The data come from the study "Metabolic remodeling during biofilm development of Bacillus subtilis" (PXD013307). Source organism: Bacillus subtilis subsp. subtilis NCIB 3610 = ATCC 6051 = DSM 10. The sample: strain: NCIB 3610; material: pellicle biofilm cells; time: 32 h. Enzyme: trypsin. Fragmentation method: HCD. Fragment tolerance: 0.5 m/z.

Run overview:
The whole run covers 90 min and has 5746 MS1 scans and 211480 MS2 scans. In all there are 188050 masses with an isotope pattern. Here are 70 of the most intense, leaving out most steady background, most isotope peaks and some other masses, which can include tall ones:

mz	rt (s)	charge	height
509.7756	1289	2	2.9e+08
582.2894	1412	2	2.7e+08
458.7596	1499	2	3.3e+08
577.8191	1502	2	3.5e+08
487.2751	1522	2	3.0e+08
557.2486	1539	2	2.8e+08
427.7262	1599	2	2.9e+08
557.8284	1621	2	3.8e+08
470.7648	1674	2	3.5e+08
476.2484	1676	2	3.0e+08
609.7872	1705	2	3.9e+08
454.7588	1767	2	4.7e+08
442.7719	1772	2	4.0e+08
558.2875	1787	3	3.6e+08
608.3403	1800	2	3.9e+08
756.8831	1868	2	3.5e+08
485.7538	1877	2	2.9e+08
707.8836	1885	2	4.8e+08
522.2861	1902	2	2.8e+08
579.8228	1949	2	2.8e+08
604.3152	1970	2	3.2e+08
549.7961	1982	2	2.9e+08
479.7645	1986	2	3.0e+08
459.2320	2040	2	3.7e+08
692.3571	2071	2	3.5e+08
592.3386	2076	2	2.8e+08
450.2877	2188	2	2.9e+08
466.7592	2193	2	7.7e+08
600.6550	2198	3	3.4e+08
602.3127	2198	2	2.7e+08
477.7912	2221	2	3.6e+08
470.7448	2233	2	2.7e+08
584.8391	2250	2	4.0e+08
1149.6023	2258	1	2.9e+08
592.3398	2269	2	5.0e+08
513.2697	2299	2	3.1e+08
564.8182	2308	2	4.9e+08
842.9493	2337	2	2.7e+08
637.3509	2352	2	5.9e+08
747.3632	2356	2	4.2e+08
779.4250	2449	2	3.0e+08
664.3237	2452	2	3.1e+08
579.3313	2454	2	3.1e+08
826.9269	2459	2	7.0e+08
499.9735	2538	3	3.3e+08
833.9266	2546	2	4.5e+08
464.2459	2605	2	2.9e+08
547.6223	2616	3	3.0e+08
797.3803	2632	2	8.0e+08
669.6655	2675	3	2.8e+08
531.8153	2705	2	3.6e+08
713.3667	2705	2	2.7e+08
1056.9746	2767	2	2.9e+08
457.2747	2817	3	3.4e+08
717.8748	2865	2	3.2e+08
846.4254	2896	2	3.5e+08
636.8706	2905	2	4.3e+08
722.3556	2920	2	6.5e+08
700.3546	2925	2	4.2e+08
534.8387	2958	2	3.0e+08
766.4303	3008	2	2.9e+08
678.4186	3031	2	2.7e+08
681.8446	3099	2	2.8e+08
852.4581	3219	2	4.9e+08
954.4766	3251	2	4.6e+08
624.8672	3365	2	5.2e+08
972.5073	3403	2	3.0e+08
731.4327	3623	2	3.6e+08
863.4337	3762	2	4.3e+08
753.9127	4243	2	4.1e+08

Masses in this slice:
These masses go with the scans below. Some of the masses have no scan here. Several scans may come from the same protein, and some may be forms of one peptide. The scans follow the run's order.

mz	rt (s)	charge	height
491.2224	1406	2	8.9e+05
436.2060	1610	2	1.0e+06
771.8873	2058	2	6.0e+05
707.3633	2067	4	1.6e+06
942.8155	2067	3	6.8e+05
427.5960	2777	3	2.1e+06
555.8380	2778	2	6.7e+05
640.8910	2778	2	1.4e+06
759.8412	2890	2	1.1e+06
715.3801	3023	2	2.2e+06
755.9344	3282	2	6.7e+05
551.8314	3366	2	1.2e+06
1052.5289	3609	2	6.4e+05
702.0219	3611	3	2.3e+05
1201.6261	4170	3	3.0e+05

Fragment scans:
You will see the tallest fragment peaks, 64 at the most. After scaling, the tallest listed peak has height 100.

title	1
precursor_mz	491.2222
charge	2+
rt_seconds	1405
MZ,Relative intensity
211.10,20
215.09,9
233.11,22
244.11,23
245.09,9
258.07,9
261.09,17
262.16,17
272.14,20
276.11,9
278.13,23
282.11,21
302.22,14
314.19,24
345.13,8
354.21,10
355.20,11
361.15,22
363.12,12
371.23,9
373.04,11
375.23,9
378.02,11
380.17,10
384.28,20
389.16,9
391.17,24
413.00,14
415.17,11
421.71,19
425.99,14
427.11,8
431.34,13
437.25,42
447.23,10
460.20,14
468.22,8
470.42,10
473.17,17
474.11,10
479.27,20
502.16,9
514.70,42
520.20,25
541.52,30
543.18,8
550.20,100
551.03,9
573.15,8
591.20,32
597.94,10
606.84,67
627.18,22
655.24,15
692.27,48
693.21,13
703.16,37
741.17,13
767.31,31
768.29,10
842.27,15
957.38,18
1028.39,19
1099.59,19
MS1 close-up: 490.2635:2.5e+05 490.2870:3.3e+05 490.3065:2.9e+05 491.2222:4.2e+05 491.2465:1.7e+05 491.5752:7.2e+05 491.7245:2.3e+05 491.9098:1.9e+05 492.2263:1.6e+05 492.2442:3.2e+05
Fragment assignments: [(278.13, "y2 +MK"), (391.17, "y3 +L"), (520.20, "y4 +E"), (591.20, "y5 +A"), (692.27, "y6 +T"), (502.16, "y4-H2O"), (373.04, "b3-H2O"), (573.15, "b5-H2O"), (363.12, "a3"), (261.09, "y2-NH3 or y4++"), (693.21, "y6 iso1")]
Matches:
- EC[Carbamidomethyl]TAELMK [very strong]
From: DNA repair protein RadA (radA, P37572)

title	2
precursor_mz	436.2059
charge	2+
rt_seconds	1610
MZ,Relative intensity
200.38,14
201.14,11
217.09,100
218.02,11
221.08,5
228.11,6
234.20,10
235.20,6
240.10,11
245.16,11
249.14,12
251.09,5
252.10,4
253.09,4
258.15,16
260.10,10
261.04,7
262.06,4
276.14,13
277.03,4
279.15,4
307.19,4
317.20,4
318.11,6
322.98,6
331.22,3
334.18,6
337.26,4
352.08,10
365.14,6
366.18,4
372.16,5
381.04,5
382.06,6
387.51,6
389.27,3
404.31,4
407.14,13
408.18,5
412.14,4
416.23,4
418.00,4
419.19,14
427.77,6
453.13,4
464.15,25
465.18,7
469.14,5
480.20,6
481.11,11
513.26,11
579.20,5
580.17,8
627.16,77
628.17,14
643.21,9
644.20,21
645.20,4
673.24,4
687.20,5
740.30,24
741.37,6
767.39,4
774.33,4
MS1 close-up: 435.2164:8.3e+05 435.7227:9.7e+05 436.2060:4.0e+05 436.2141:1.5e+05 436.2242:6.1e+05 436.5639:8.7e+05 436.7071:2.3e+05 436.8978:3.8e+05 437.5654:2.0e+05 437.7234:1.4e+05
Fragment assignments: [(276.14, "y2 +EK"), (407.14, "y3 +M"), (464.15, "y4 +G"), (627.16, "y5 +Y"), (740.30, "y6 +I"), (245.16, "b2 +MI"), (408.18, "b3 +Y"), (465.18, "b4 +G"), (258.15, "y2-H2O"), (217.09, "a2"), (628.17, "y5 iso1"), (741.37, "y6 iso1")]
Matches:
- MIYGMEK [very strong]
From: Glutamate/serine transporter AimA (aimA, Q45577)

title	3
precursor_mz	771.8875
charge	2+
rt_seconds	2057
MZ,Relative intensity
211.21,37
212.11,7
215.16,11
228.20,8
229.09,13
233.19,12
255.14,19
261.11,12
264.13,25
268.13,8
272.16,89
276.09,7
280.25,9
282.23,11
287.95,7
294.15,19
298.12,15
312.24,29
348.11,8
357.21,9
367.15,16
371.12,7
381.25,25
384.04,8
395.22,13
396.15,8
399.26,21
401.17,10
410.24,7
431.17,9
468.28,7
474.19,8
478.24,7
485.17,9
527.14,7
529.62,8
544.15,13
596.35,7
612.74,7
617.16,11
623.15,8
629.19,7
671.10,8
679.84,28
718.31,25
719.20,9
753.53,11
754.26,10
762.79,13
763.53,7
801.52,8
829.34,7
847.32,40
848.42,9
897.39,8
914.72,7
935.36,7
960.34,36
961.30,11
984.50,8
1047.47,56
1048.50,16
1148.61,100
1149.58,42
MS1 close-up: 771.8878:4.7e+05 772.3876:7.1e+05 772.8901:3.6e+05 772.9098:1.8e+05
Fragment assignments: [(272.16, "y2 +PR"), (401.17, "y3 +E"), (617.16, "y5 +SE"), (718.31, "y6 +T"), (847.32, "y7 +E"), (960.34, "y8 +I"), (1047.47, "y9 +S"), (1148.61, "y10 +T"), (679.84, "y12++ +PI"), (282.23, "b3 +PSP"), (395.22, "b4 +I"), (255.14, "y2-NH3"), (829.34, "y7-H2O"), (264.13, "b3-H2O"), (478.24, "b5-H2O"), (367.15, "a4"), (468.28, "a5"), (762.79, "precursor-H2O++"), (719.20, "y6 iso1"), (848.42, "y7 iso1"), (961.30, "y8 iso1"), (1048.50, "y9 iso1"), (1149.58, "y10 iso1")]
Matches:
- PSPITSIETSEEPR [very strong]
From: DNA repair protein RadA (radA, P37572)

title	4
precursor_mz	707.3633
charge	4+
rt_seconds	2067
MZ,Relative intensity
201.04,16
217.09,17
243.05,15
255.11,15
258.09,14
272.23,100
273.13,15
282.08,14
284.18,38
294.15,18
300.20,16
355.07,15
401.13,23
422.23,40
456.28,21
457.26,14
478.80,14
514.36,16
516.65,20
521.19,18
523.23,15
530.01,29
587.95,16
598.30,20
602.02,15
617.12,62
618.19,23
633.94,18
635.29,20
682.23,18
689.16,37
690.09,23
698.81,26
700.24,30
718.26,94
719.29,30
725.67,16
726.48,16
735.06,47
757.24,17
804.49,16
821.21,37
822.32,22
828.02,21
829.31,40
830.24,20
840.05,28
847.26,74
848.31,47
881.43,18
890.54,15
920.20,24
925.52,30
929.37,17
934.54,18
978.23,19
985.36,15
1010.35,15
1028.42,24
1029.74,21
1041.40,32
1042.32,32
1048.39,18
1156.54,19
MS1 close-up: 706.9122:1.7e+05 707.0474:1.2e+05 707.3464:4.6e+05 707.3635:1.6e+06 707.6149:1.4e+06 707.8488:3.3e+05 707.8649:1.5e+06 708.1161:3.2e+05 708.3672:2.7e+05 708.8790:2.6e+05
Compared with scan 3, this peptide measures about 1283.66 Da heavier. The peaks in common include scan 3's y2, y3, y5, y6 and y7.
Fragment assignments: [(272.23, "y2 +PR"), (401.13, "y3 +E"), (201.04, "y3++"), (617.12, "y5 +SE"), (718.26, "y6 +T"), (847.26, "y7 +E"), (700.24, "b7"), (929.37, "b9 +QT"), (1028.42, "b10 +V"), (1156.54, "b11 +Q"), (735.06, "b14++ +KPS"), (840.05, "b16++ +PI"), (890.54, "b17++ +T"), (255.11, "y2-NH3"), (829.31, "y7-H2O"), (881.43, "b17-H2O++"), (682.23, "b7-H2O or b13-H2O++"), (618.19, "y5 iso1"), (719.29, "y6 iso1"), (848.31, "y7 iso1")]
Matches:
- AAFSHSVQTVQKPSPITSIETSEEPR [very strong]
From: DNA repair protein RadA (radA, P37572)

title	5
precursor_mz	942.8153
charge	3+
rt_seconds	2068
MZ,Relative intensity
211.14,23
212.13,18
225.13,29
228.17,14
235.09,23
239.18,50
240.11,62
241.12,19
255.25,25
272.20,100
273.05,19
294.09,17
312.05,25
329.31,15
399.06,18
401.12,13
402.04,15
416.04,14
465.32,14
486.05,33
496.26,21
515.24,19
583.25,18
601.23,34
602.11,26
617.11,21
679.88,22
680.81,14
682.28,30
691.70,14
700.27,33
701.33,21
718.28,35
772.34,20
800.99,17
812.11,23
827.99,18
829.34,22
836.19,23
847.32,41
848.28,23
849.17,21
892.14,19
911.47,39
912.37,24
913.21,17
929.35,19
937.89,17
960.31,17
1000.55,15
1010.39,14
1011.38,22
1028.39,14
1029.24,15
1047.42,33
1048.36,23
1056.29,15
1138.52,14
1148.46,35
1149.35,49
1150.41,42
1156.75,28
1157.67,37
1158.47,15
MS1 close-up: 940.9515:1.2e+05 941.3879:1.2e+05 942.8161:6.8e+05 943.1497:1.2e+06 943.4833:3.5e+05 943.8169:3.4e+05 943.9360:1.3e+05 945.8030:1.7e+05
Same neutral mass as scan 4, in a different charge state and at about the same time. Recurring here: scan 4's b7, b9, b10, y2, y3, y6 and y7.
Fragment assignments: [(272.20, "y2 +PR"), (401.12, "y3 +E"), (718.28, "y6 +TSE"), (847.32, "y7 +E"), (960.31, "y8 +I"), (1047.42, "y9 +S"), (1148.46, "y10 +T"), (679.88, "y12++ +PI"), (836.19, "y15++ +KPS"), (601.23, "b6"), (700.27, "b7 +V"), (929.35, "b9 +QT"), (465.32, "b9++"), (1028.39, "b10 +V"), (1149.35, "b22++"), (829.34, "y7-H2O"), (496.26, "b5-H2O"), (583.25, "b6-H2O"), (911.47, "b9-H2O"), (1138.52, "b11-H2O"), (682.28, "b7-H2O or b13-H2O++"), (848.28, "y7 iso1"), (1048.36, "y9 iso1")]
Matches:
- AAFSHSVQTVQKPSPITSIETSEEPR [very strong]
From: DNA repair protein RadA (radA, P37572)

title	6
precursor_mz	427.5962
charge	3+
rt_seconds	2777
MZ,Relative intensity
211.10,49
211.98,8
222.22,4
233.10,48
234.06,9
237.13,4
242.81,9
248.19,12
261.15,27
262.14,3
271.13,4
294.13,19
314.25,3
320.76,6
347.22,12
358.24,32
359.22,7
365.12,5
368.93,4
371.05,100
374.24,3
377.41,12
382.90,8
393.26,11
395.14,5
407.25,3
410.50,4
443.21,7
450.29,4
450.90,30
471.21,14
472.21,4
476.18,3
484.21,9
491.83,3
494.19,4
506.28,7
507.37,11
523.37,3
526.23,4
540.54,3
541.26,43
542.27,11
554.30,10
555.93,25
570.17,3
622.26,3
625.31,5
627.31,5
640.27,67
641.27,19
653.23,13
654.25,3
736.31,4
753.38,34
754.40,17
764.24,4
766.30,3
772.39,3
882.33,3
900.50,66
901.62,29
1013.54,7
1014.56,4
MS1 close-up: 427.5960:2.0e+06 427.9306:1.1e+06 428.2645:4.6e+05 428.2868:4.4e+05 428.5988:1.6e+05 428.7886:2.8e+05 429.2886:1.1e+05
Fragment assignments: [(248.19, "y2 +TK"), (347.22, "y3 +V"), (484.21, "y4 +H"), (242.81, "y4++"), (541.26, "y5 +G"), (271.13, "y5++"), (640.27, "y6 +V"), (320.76, "y6++"), (753.38, "y7 +I"), (377.41, "y7++"), (900.50, "y8 +F"), (450.90, "y8++"), (1013.54, "y9 +I"), (507.37, "y9++"), (555.93, "y10++ +P"), (371.05, "y10+++ or b7++"), (542.27, "y5 iso1"), (754.40, "y7 iso1"), (901.62, "y8 iso1"), (1014.56, "y9 iso1")]
Matches:
- GIPIFIVGHVTK [very strong]
From: DNA repair protein RadA (radA, P37572)

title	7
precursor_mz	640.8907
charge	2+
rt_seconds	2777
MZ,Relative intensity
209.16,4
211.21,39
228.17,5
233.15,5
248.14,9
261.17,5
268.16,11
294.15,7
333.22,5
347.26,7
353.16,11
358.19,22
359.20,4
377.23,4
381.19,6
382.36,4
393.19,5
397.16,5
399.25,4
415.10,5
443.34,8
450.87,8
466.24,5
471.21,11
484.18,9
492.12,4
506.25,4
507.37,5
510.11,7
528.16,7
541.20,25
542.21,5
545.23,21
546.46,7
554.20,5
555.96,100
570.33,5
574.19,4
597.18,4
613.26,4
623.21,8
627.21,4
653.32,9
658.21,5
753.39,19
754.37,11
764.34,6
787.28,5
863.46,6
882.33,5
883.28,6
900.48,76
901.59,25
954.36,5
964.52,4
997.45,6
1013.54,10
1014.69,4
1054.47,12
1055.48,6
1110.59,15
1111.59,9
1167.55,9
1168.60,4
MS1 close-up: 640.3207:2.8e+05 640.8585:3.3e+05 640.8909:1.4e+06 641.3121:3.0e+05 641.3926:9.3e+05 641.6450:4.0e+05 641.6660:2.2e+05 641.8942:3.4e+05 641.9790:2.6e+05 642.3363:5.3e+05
Same neutral mass as scan 6, at another charge and at about the same time. The peaks in common include scan 6's y5, y7, y7++, y8, y8++, y9, y9++ and y10++.
Fragment assignments: [(248.14, "y2 +TK"), (347.26, "y3 +V"), (484.18, "y4 +H"), (541.20, "y5 +G"), (753.39, "y7 +IV"), (377.23, "y7++"), (900.48, "y8 +F"), (450.87, "y8++"), (1013.54, "y9 +I"), (507.37, "y9++"), (1110.59, "y10 +P"), (555.96, "y10++"), (268.16, "b3 +GIP"), (381.19, "b4 +I"), (528.16, "b5 +F"), (466.24, "y4-H2O"), (353.16, "a4"), (623.21, "y6-NH3 or b6-H2O"), (542.21, "y5 iso1"), (754.37, "y7 iso1"), (901.59, "y8 iso1"), (1014.69, "y9 iso1"), (1111.59, "y10 iso1")]
Matches:
- GIPIFIVGHVTK [very strong]
From: DNA repair protein RadA (radA, P37572)

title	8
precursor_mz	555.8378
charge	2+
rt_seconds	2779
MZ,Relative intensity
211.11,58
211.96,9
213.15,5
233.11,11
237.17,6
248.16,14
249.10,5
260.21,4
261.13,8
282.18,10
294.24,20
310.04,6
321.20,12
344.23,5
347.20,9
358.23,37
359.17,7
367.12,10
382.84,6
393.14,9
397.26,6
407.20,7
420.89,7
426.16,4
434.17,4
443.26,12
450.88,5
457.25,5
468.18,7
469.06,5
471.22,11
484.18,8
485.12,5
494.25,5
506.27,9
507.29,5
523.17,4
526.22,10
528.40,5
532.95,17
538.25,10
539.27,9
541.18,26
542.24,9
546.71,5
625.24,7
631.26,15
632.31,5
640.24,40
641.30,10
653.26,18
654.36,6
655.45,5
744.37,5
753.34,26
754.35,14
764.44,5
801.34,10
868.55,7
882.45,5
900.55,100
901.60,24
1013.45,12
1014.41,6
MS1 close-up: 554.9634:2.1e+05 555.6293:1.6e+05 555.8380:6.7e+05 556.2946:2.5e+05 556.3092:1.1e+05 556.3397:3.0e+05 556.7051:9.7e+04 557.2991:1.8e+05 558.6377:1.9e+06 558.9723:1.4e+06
Against scan 6, this peptide measures about 170.11 Da lighter. The two peak together, so the shorter may have broken off the longer in the ion source. Shared peaks include scan 6's y3, y4, y5, y6, y7, y8, y8++ and y9.
Fragment assignments: [(248.16, "y2 +TK"), (347.20, "y3 +V"), (484.18, "y4 +H"), (541.18, "y5 +G"), (640.24, "y6 +V"), (753.34, "y7 +I"), (900.55, "y8 +F"), (450.88, "y8++"), (1013.45, "y9 +I"), (211.11, "b2 +PI"), (358.23, "b3 +F"), (471.22, "b4 +I"), (764.44, "b7 +VGH"), (523.17, "y5-H2O"), (882.45, "y8-H2O"), (443.26, "a4"), (359.17, "b3 iso1"), (542.24, "y5 iso1"), (641.30, "y6 iso1"), (754.35, "y7 iso1"), (901.60, "y8 iso1"), (1014.41, "y9 iso1")]
Matches:
- PIFIVGHVTK [very strong]
From: DNA repair protein RadA (radA, P37572)

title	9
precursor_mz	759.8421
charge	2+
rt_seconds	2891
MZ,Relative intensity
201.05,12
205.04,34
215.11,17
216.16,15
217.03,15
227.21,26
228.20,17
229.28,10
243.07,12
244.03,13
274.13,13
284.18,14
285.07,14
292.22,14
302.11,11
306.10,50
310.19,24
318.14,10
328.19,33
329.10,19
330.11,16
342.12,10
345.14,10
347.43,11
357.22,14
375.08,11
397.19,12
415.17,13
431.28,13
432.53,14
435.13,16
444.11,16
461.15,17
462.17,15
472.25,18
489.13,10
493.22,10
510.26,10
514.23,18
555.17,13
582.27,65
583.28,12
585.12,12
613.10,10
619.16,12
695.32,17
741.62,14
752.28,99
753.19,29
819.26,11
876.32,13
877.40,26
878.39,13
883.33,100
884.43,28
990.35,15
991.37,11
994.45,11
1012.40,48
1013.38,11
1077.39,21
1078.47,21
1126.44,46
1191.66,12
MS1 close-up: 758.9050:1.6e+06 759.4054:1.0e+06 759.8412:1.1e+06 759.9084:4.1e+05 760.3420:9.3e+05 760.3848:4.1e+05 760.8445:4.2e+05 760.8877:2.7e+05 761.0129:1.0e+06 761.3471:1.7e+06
Fragment assignments: [(306.10, "y2 +MR"), (435.13, "y3 +E"), (582.27, "y4 +F"), (695.32, "y5 +I"), (752.28, "y6 +G"), (883.33, "y7 +M"), (1012.40, "y8 +E"), (1126.44, "y9 +N"), (205.04, "b2 +FG"), (292.22, "b3 +S"), (274.13, "b3-H2O"), (375.08, "b4-H2O"), (489.13, "b5-H2O"), (619.16, "b6-NH3"), (583.28, "y4 iso1"), (753.19, "y6 iso1"), (884.43, "y7 iso1"), (1013.38, "y8 iso1")]
Matches:
- FGSTNEMGIFEMR [very strong]
From: DNA repair protein RadA (radA, P37572)

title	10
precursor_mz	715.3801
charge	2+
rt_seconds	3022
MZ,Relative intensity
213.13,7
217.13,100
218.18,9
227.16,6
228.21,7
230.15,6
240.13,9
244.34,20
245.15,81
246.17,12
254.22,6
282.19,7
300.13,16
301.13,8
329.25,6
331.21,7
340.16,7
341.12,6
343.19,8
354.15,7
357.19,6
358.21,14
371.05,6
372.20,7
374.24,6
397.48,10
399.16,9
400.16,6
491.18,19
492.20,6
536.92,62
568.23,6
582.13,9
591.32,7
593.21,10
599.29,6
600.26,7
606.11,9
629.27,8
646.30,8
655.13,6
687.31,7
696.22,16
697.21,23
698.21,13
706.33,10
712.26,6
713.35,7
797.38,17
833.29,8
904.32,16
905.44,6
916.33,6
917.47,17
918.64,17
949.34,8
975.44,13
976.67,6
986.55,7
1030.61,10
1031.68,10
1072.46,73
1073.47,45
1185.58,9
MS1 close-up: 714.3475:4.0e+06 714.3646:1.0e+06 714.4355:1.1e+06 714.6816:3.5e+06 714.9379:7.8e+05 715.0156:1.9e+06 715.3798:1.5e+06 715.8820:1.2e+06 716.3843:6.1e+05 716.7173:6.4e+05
Fragment assignments: [(491.18, "y4"), (606.11, "y5 +D"), (833.29, "y7 +NL"), (904.32, "y8 +A"), (975.44, "y9 +A"), (1072.46, "y10 +P"), (536.92, "y10++"), (1185.58, "y11 +I"), (593.21, "y11++"), (245.15, "b2 +MI"), (358.21, "b3 +I"), (230.15, "y2-H2O"), (227.16, "b2-H2O"), (340.16, "b3-H2O"), (217.13, "a2"), (706.33, "precursor-H2O++"), (492.20, "y4 iso1"), (905.44, "y8 iso1"), (1073.47, "y10 iso1")]
Matches:
- MIIPAANLDGWTK [very strong]
From: DNA repair protein RadA (radA, P37572)

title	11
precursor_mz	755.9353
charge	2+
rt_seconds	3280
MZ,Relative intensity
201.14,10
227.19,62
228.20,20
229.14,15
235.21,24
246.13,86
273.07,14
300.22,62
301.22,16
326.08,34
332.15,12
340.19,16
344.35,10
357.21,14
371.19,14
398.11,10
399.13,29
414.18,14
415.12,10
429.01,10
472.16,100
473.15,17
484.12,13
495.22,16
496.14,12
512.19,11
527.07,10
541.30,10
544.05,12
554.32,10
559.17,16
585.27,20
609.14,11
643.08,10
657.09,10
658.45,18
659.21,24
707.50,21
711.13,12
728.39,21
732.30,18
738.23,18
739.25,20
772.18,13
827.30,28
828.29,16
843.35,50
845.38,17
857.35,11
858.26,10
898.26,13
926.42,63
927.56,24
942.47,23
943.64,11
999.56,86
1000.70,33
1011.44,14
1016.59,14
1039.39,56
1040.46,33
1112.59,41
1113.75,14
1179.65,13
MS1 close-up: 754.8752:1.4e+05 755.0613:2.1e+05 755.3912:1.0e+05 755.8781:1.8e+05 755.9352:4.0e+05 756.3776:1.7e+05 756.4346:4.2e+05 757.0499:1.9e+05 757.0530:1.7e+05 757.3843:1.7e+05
Fragment assignments: [(559.17, "y5"), (658.45, "y6 +V"), (772.18, "y7 +N"), (843.35, "y8 +A"), (942.47, "y9 +V"), (472.16, "y9++"), (999.56, "y10 +G"), (1112.59, "y11 +I"), (300.22, "b3 +GIE"), (399.13, "b4 +V"), (512.19, "b5 +I"), (739.25, "b8 +GVA"), (371.19, "a4"), (484.12, "a5"), (541.30, "a6 or y5-H2O"), (943.64, "y9 iso1"), (1000.70, "y10 iso1"), (1113.75, "y11 iso1")]
Matches:
- GIEVIGVANVAEALR [very strong]
From: DNA repair protein RadA (radA, P37572)

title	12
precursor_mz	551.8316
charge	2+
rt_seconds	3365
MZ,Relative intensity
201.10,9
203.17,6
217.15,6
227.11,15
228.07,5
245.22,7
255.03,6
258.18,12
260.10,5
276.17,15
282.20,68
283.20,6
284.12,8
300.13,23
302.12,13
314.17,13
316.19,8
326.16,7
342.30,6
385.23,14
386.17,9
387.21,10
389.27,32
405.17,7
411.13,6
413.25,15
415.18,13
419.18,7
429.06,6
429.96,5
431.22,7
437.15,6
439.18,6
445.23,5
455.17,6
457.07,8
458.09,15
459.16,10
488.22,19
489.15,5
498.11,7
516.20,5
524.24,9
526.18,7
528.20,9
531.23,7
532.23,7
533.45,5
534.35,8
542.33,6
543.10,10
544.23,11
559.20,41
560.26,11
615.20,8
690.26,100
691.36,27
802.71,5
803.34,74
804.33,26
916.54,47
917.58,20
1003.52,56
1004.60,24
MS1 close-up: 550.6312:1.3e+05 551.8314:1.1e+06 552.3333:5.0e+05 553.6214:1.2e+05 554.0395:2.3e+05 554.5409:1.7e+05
Fragment assignments: [(276.17, "y2 +EK"), (389.27, "y3 +L"), (488.22, "y4 +V"), (559.20, "y5 +A"), (690.26, "y6 +M"), (803.34, "y7 +L"), (916.54, "y8 +L"), (1003.52, "y9 +S"), (300.13, "b3 +VSL"), (413.25, "b4 +L"), (544.23, "b5 +M"), (615.20, "b6 +A"), (258.18, "y2-H2O"), (542.33, "y5-NH3"), (282.20, "b3-H2O"), (526.18, "b5-H2O"), (385.23, "a4"), (543.10, "precursor-H2O++"), (489.15, "y4 iso1"), (560.26, "y5 iso1"), (691.36, "y6 iso1"), (804.33, "y7 iso1"), (917.58, "y8 iso1"), (1004.60, "y9 iso1")]
Matches:
- VSLLMAVLEK [very strong]
From: DNA repair protein RadA (radA, P37572)

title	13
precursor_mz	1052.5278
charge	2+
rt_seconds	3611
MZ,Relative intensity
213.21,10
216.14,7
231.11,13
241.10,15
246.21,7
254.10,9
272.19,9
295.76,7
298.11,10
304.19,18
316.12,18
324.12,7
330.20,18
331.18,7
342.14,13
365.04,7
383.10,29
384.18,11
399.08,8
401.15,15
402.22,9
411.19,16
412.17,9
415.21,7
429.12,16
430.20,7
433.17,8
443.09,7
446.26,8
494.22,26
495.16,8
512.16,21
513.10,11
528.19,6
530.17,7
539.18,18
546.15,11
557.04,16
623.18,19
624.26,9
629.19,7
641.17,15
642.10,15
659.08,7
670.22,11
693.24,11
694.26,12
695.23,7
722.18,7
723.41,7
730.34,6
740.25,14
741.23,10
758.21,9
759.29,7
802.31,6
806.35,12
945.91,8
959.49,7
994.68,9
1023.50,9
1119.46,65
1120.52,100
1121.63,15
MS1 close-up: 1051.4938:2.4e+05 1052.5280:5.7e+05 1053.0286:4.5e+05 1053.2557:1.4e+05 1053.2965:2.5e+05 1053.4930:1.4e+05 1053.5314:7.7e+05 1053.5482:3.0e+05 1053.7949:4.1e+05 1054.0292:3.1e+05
Fragment assignments: [(304.19, "y2 +ER"), (433.17, "y3 +E"), (546.15, "y4 +L"), (693.24, "y5 +F"), (806.35, "y6 +I"), (1119.46, "y9 +PSE"), (723.41, "y12++ +VLN"), (316.12, "b3 +EEG"), (429.12, "b4 +L"), (530.17, "b5 +T"), (659.08, "b6 +E"), (758.21, "b7 +V"), (415.21, "y3-H2O"), (528.19, "y4-H2O"), (241.10, "b2-H2O"), (298.11, "b3-H2O"), (411.19, "b4-H2O"), (512.16, "b5-H2O"), (641.17, "b6-H2O"), (740.25, "b7-H2O"), (231.11, "a2"), (401.15, "a4"), (730.34, "a7")]
Matches:
- EEGLTEVLNPSEIFLEER [very strong]
From: DNA repair protein RadA (radA, P37572)

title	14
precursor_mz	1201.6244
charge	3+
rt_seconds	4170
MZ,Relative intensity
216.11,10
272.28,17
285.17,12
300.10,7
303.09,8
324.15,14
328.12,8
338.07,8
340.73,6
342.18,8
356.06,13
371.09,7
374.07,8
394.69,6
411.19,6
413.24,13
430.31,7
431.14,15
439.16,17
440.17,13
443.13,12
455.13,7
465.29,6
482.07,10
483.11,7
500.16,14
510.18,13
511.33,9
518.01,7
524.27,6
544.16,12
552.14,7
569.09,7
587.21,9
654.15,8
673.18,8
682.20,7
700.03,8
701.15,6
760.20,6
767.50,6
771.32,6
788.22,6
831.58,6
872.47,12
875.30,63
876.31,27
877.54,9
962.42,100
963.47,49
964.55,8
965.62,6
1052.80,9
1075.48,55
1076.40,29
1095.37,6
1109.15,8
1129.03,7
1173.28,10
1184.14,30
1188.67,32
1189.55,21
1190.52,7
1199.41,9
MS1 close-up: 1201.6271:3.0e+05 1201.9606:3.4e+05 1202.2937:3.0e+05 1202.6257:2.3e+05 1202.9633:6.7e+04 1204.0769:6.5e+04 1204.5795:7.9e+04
Fragment assignments: [(272.28, "y2 +PR"), (443.13, "y4 +GN"), (875.30, "y8"), (962.42, "y9 +S"), (1075.48, "y10 +I"), (1188.67, "y11 +L"), (1184.14, "y22++"), (216.11, "b3 +SAG"), (303.09, "b4 +S"), (374.07, "b5 +A"), (431.14, "b6 +G"), (518.01, "b7 +S"), (285.17, "b4-H2O"), (356.06, "b5-H2O"), (413.24, "b6-H2O"), (500.16, "b7-H2O"), (587.21, "b8-H2O"), (872.47, "b19-H2O++ or b11-H2O"), (1199.41, "b25-H2O++ or b25-NH3++"), (876.31, "y8 iso1"), (963.47, "y9 iso1"), (1076.40, "y10 iso1"), (1189.55, "y11 iso1")]
Matches:
- SAGSAGSSITASMEGTRPILVEIQALISPTSFGNPR [strong]
From: DNA repair protein RadA (radA, P37572)

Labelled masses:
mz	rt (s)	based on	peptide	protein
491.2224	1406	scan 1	EC[Carbamidomethyl]TAELMK	radA
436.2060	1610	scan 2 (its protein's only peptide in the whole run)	MIYGMEK	aimA (rests on one peptide)
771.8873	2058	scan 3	PSPITSIETSEEPR	radA
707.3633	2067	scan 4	AAFSHSVQTVQKPSPITSIETSEEPR	radA
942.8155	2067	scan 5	AAFSHSVQTVQKPSPITSIETSEEPR	radA
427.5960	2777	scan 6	GIPIFIVGHVTK	radA
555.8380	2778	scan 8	PIFIVGHVTK	radA
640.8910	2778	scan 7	GIPIFIVGHVTK	radA
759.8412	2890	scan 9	FGSTNEMGIFEMR	radA
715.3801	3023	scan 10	MIIPAANLDGWTK	radA
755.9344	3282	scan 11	GIEVIGVANVAEALR	radA
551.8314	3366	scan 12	VSLLMAVLEK	radA
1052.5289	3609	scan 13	EEGLTEVLNPSEIFLEER	radA
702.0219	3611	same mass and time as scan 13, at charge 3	EEGLTEVLNPSEIFLEER	radA
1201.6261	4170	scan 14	SAGSAGSSITASMEGTRPILVEIQALISPTSFGNPR	radA

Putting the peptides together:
- Scans 1, 3, 4, 5, 6, 7, 8, 9, 10, 11, 12, 13 and 14: 11 peptides of DNA repair protein RadA (radA, P37572). These scans cover residues 47-72, 196-203, 209-220, 258-324, 335-344, 424-436 and 439-453 of its 458 residues.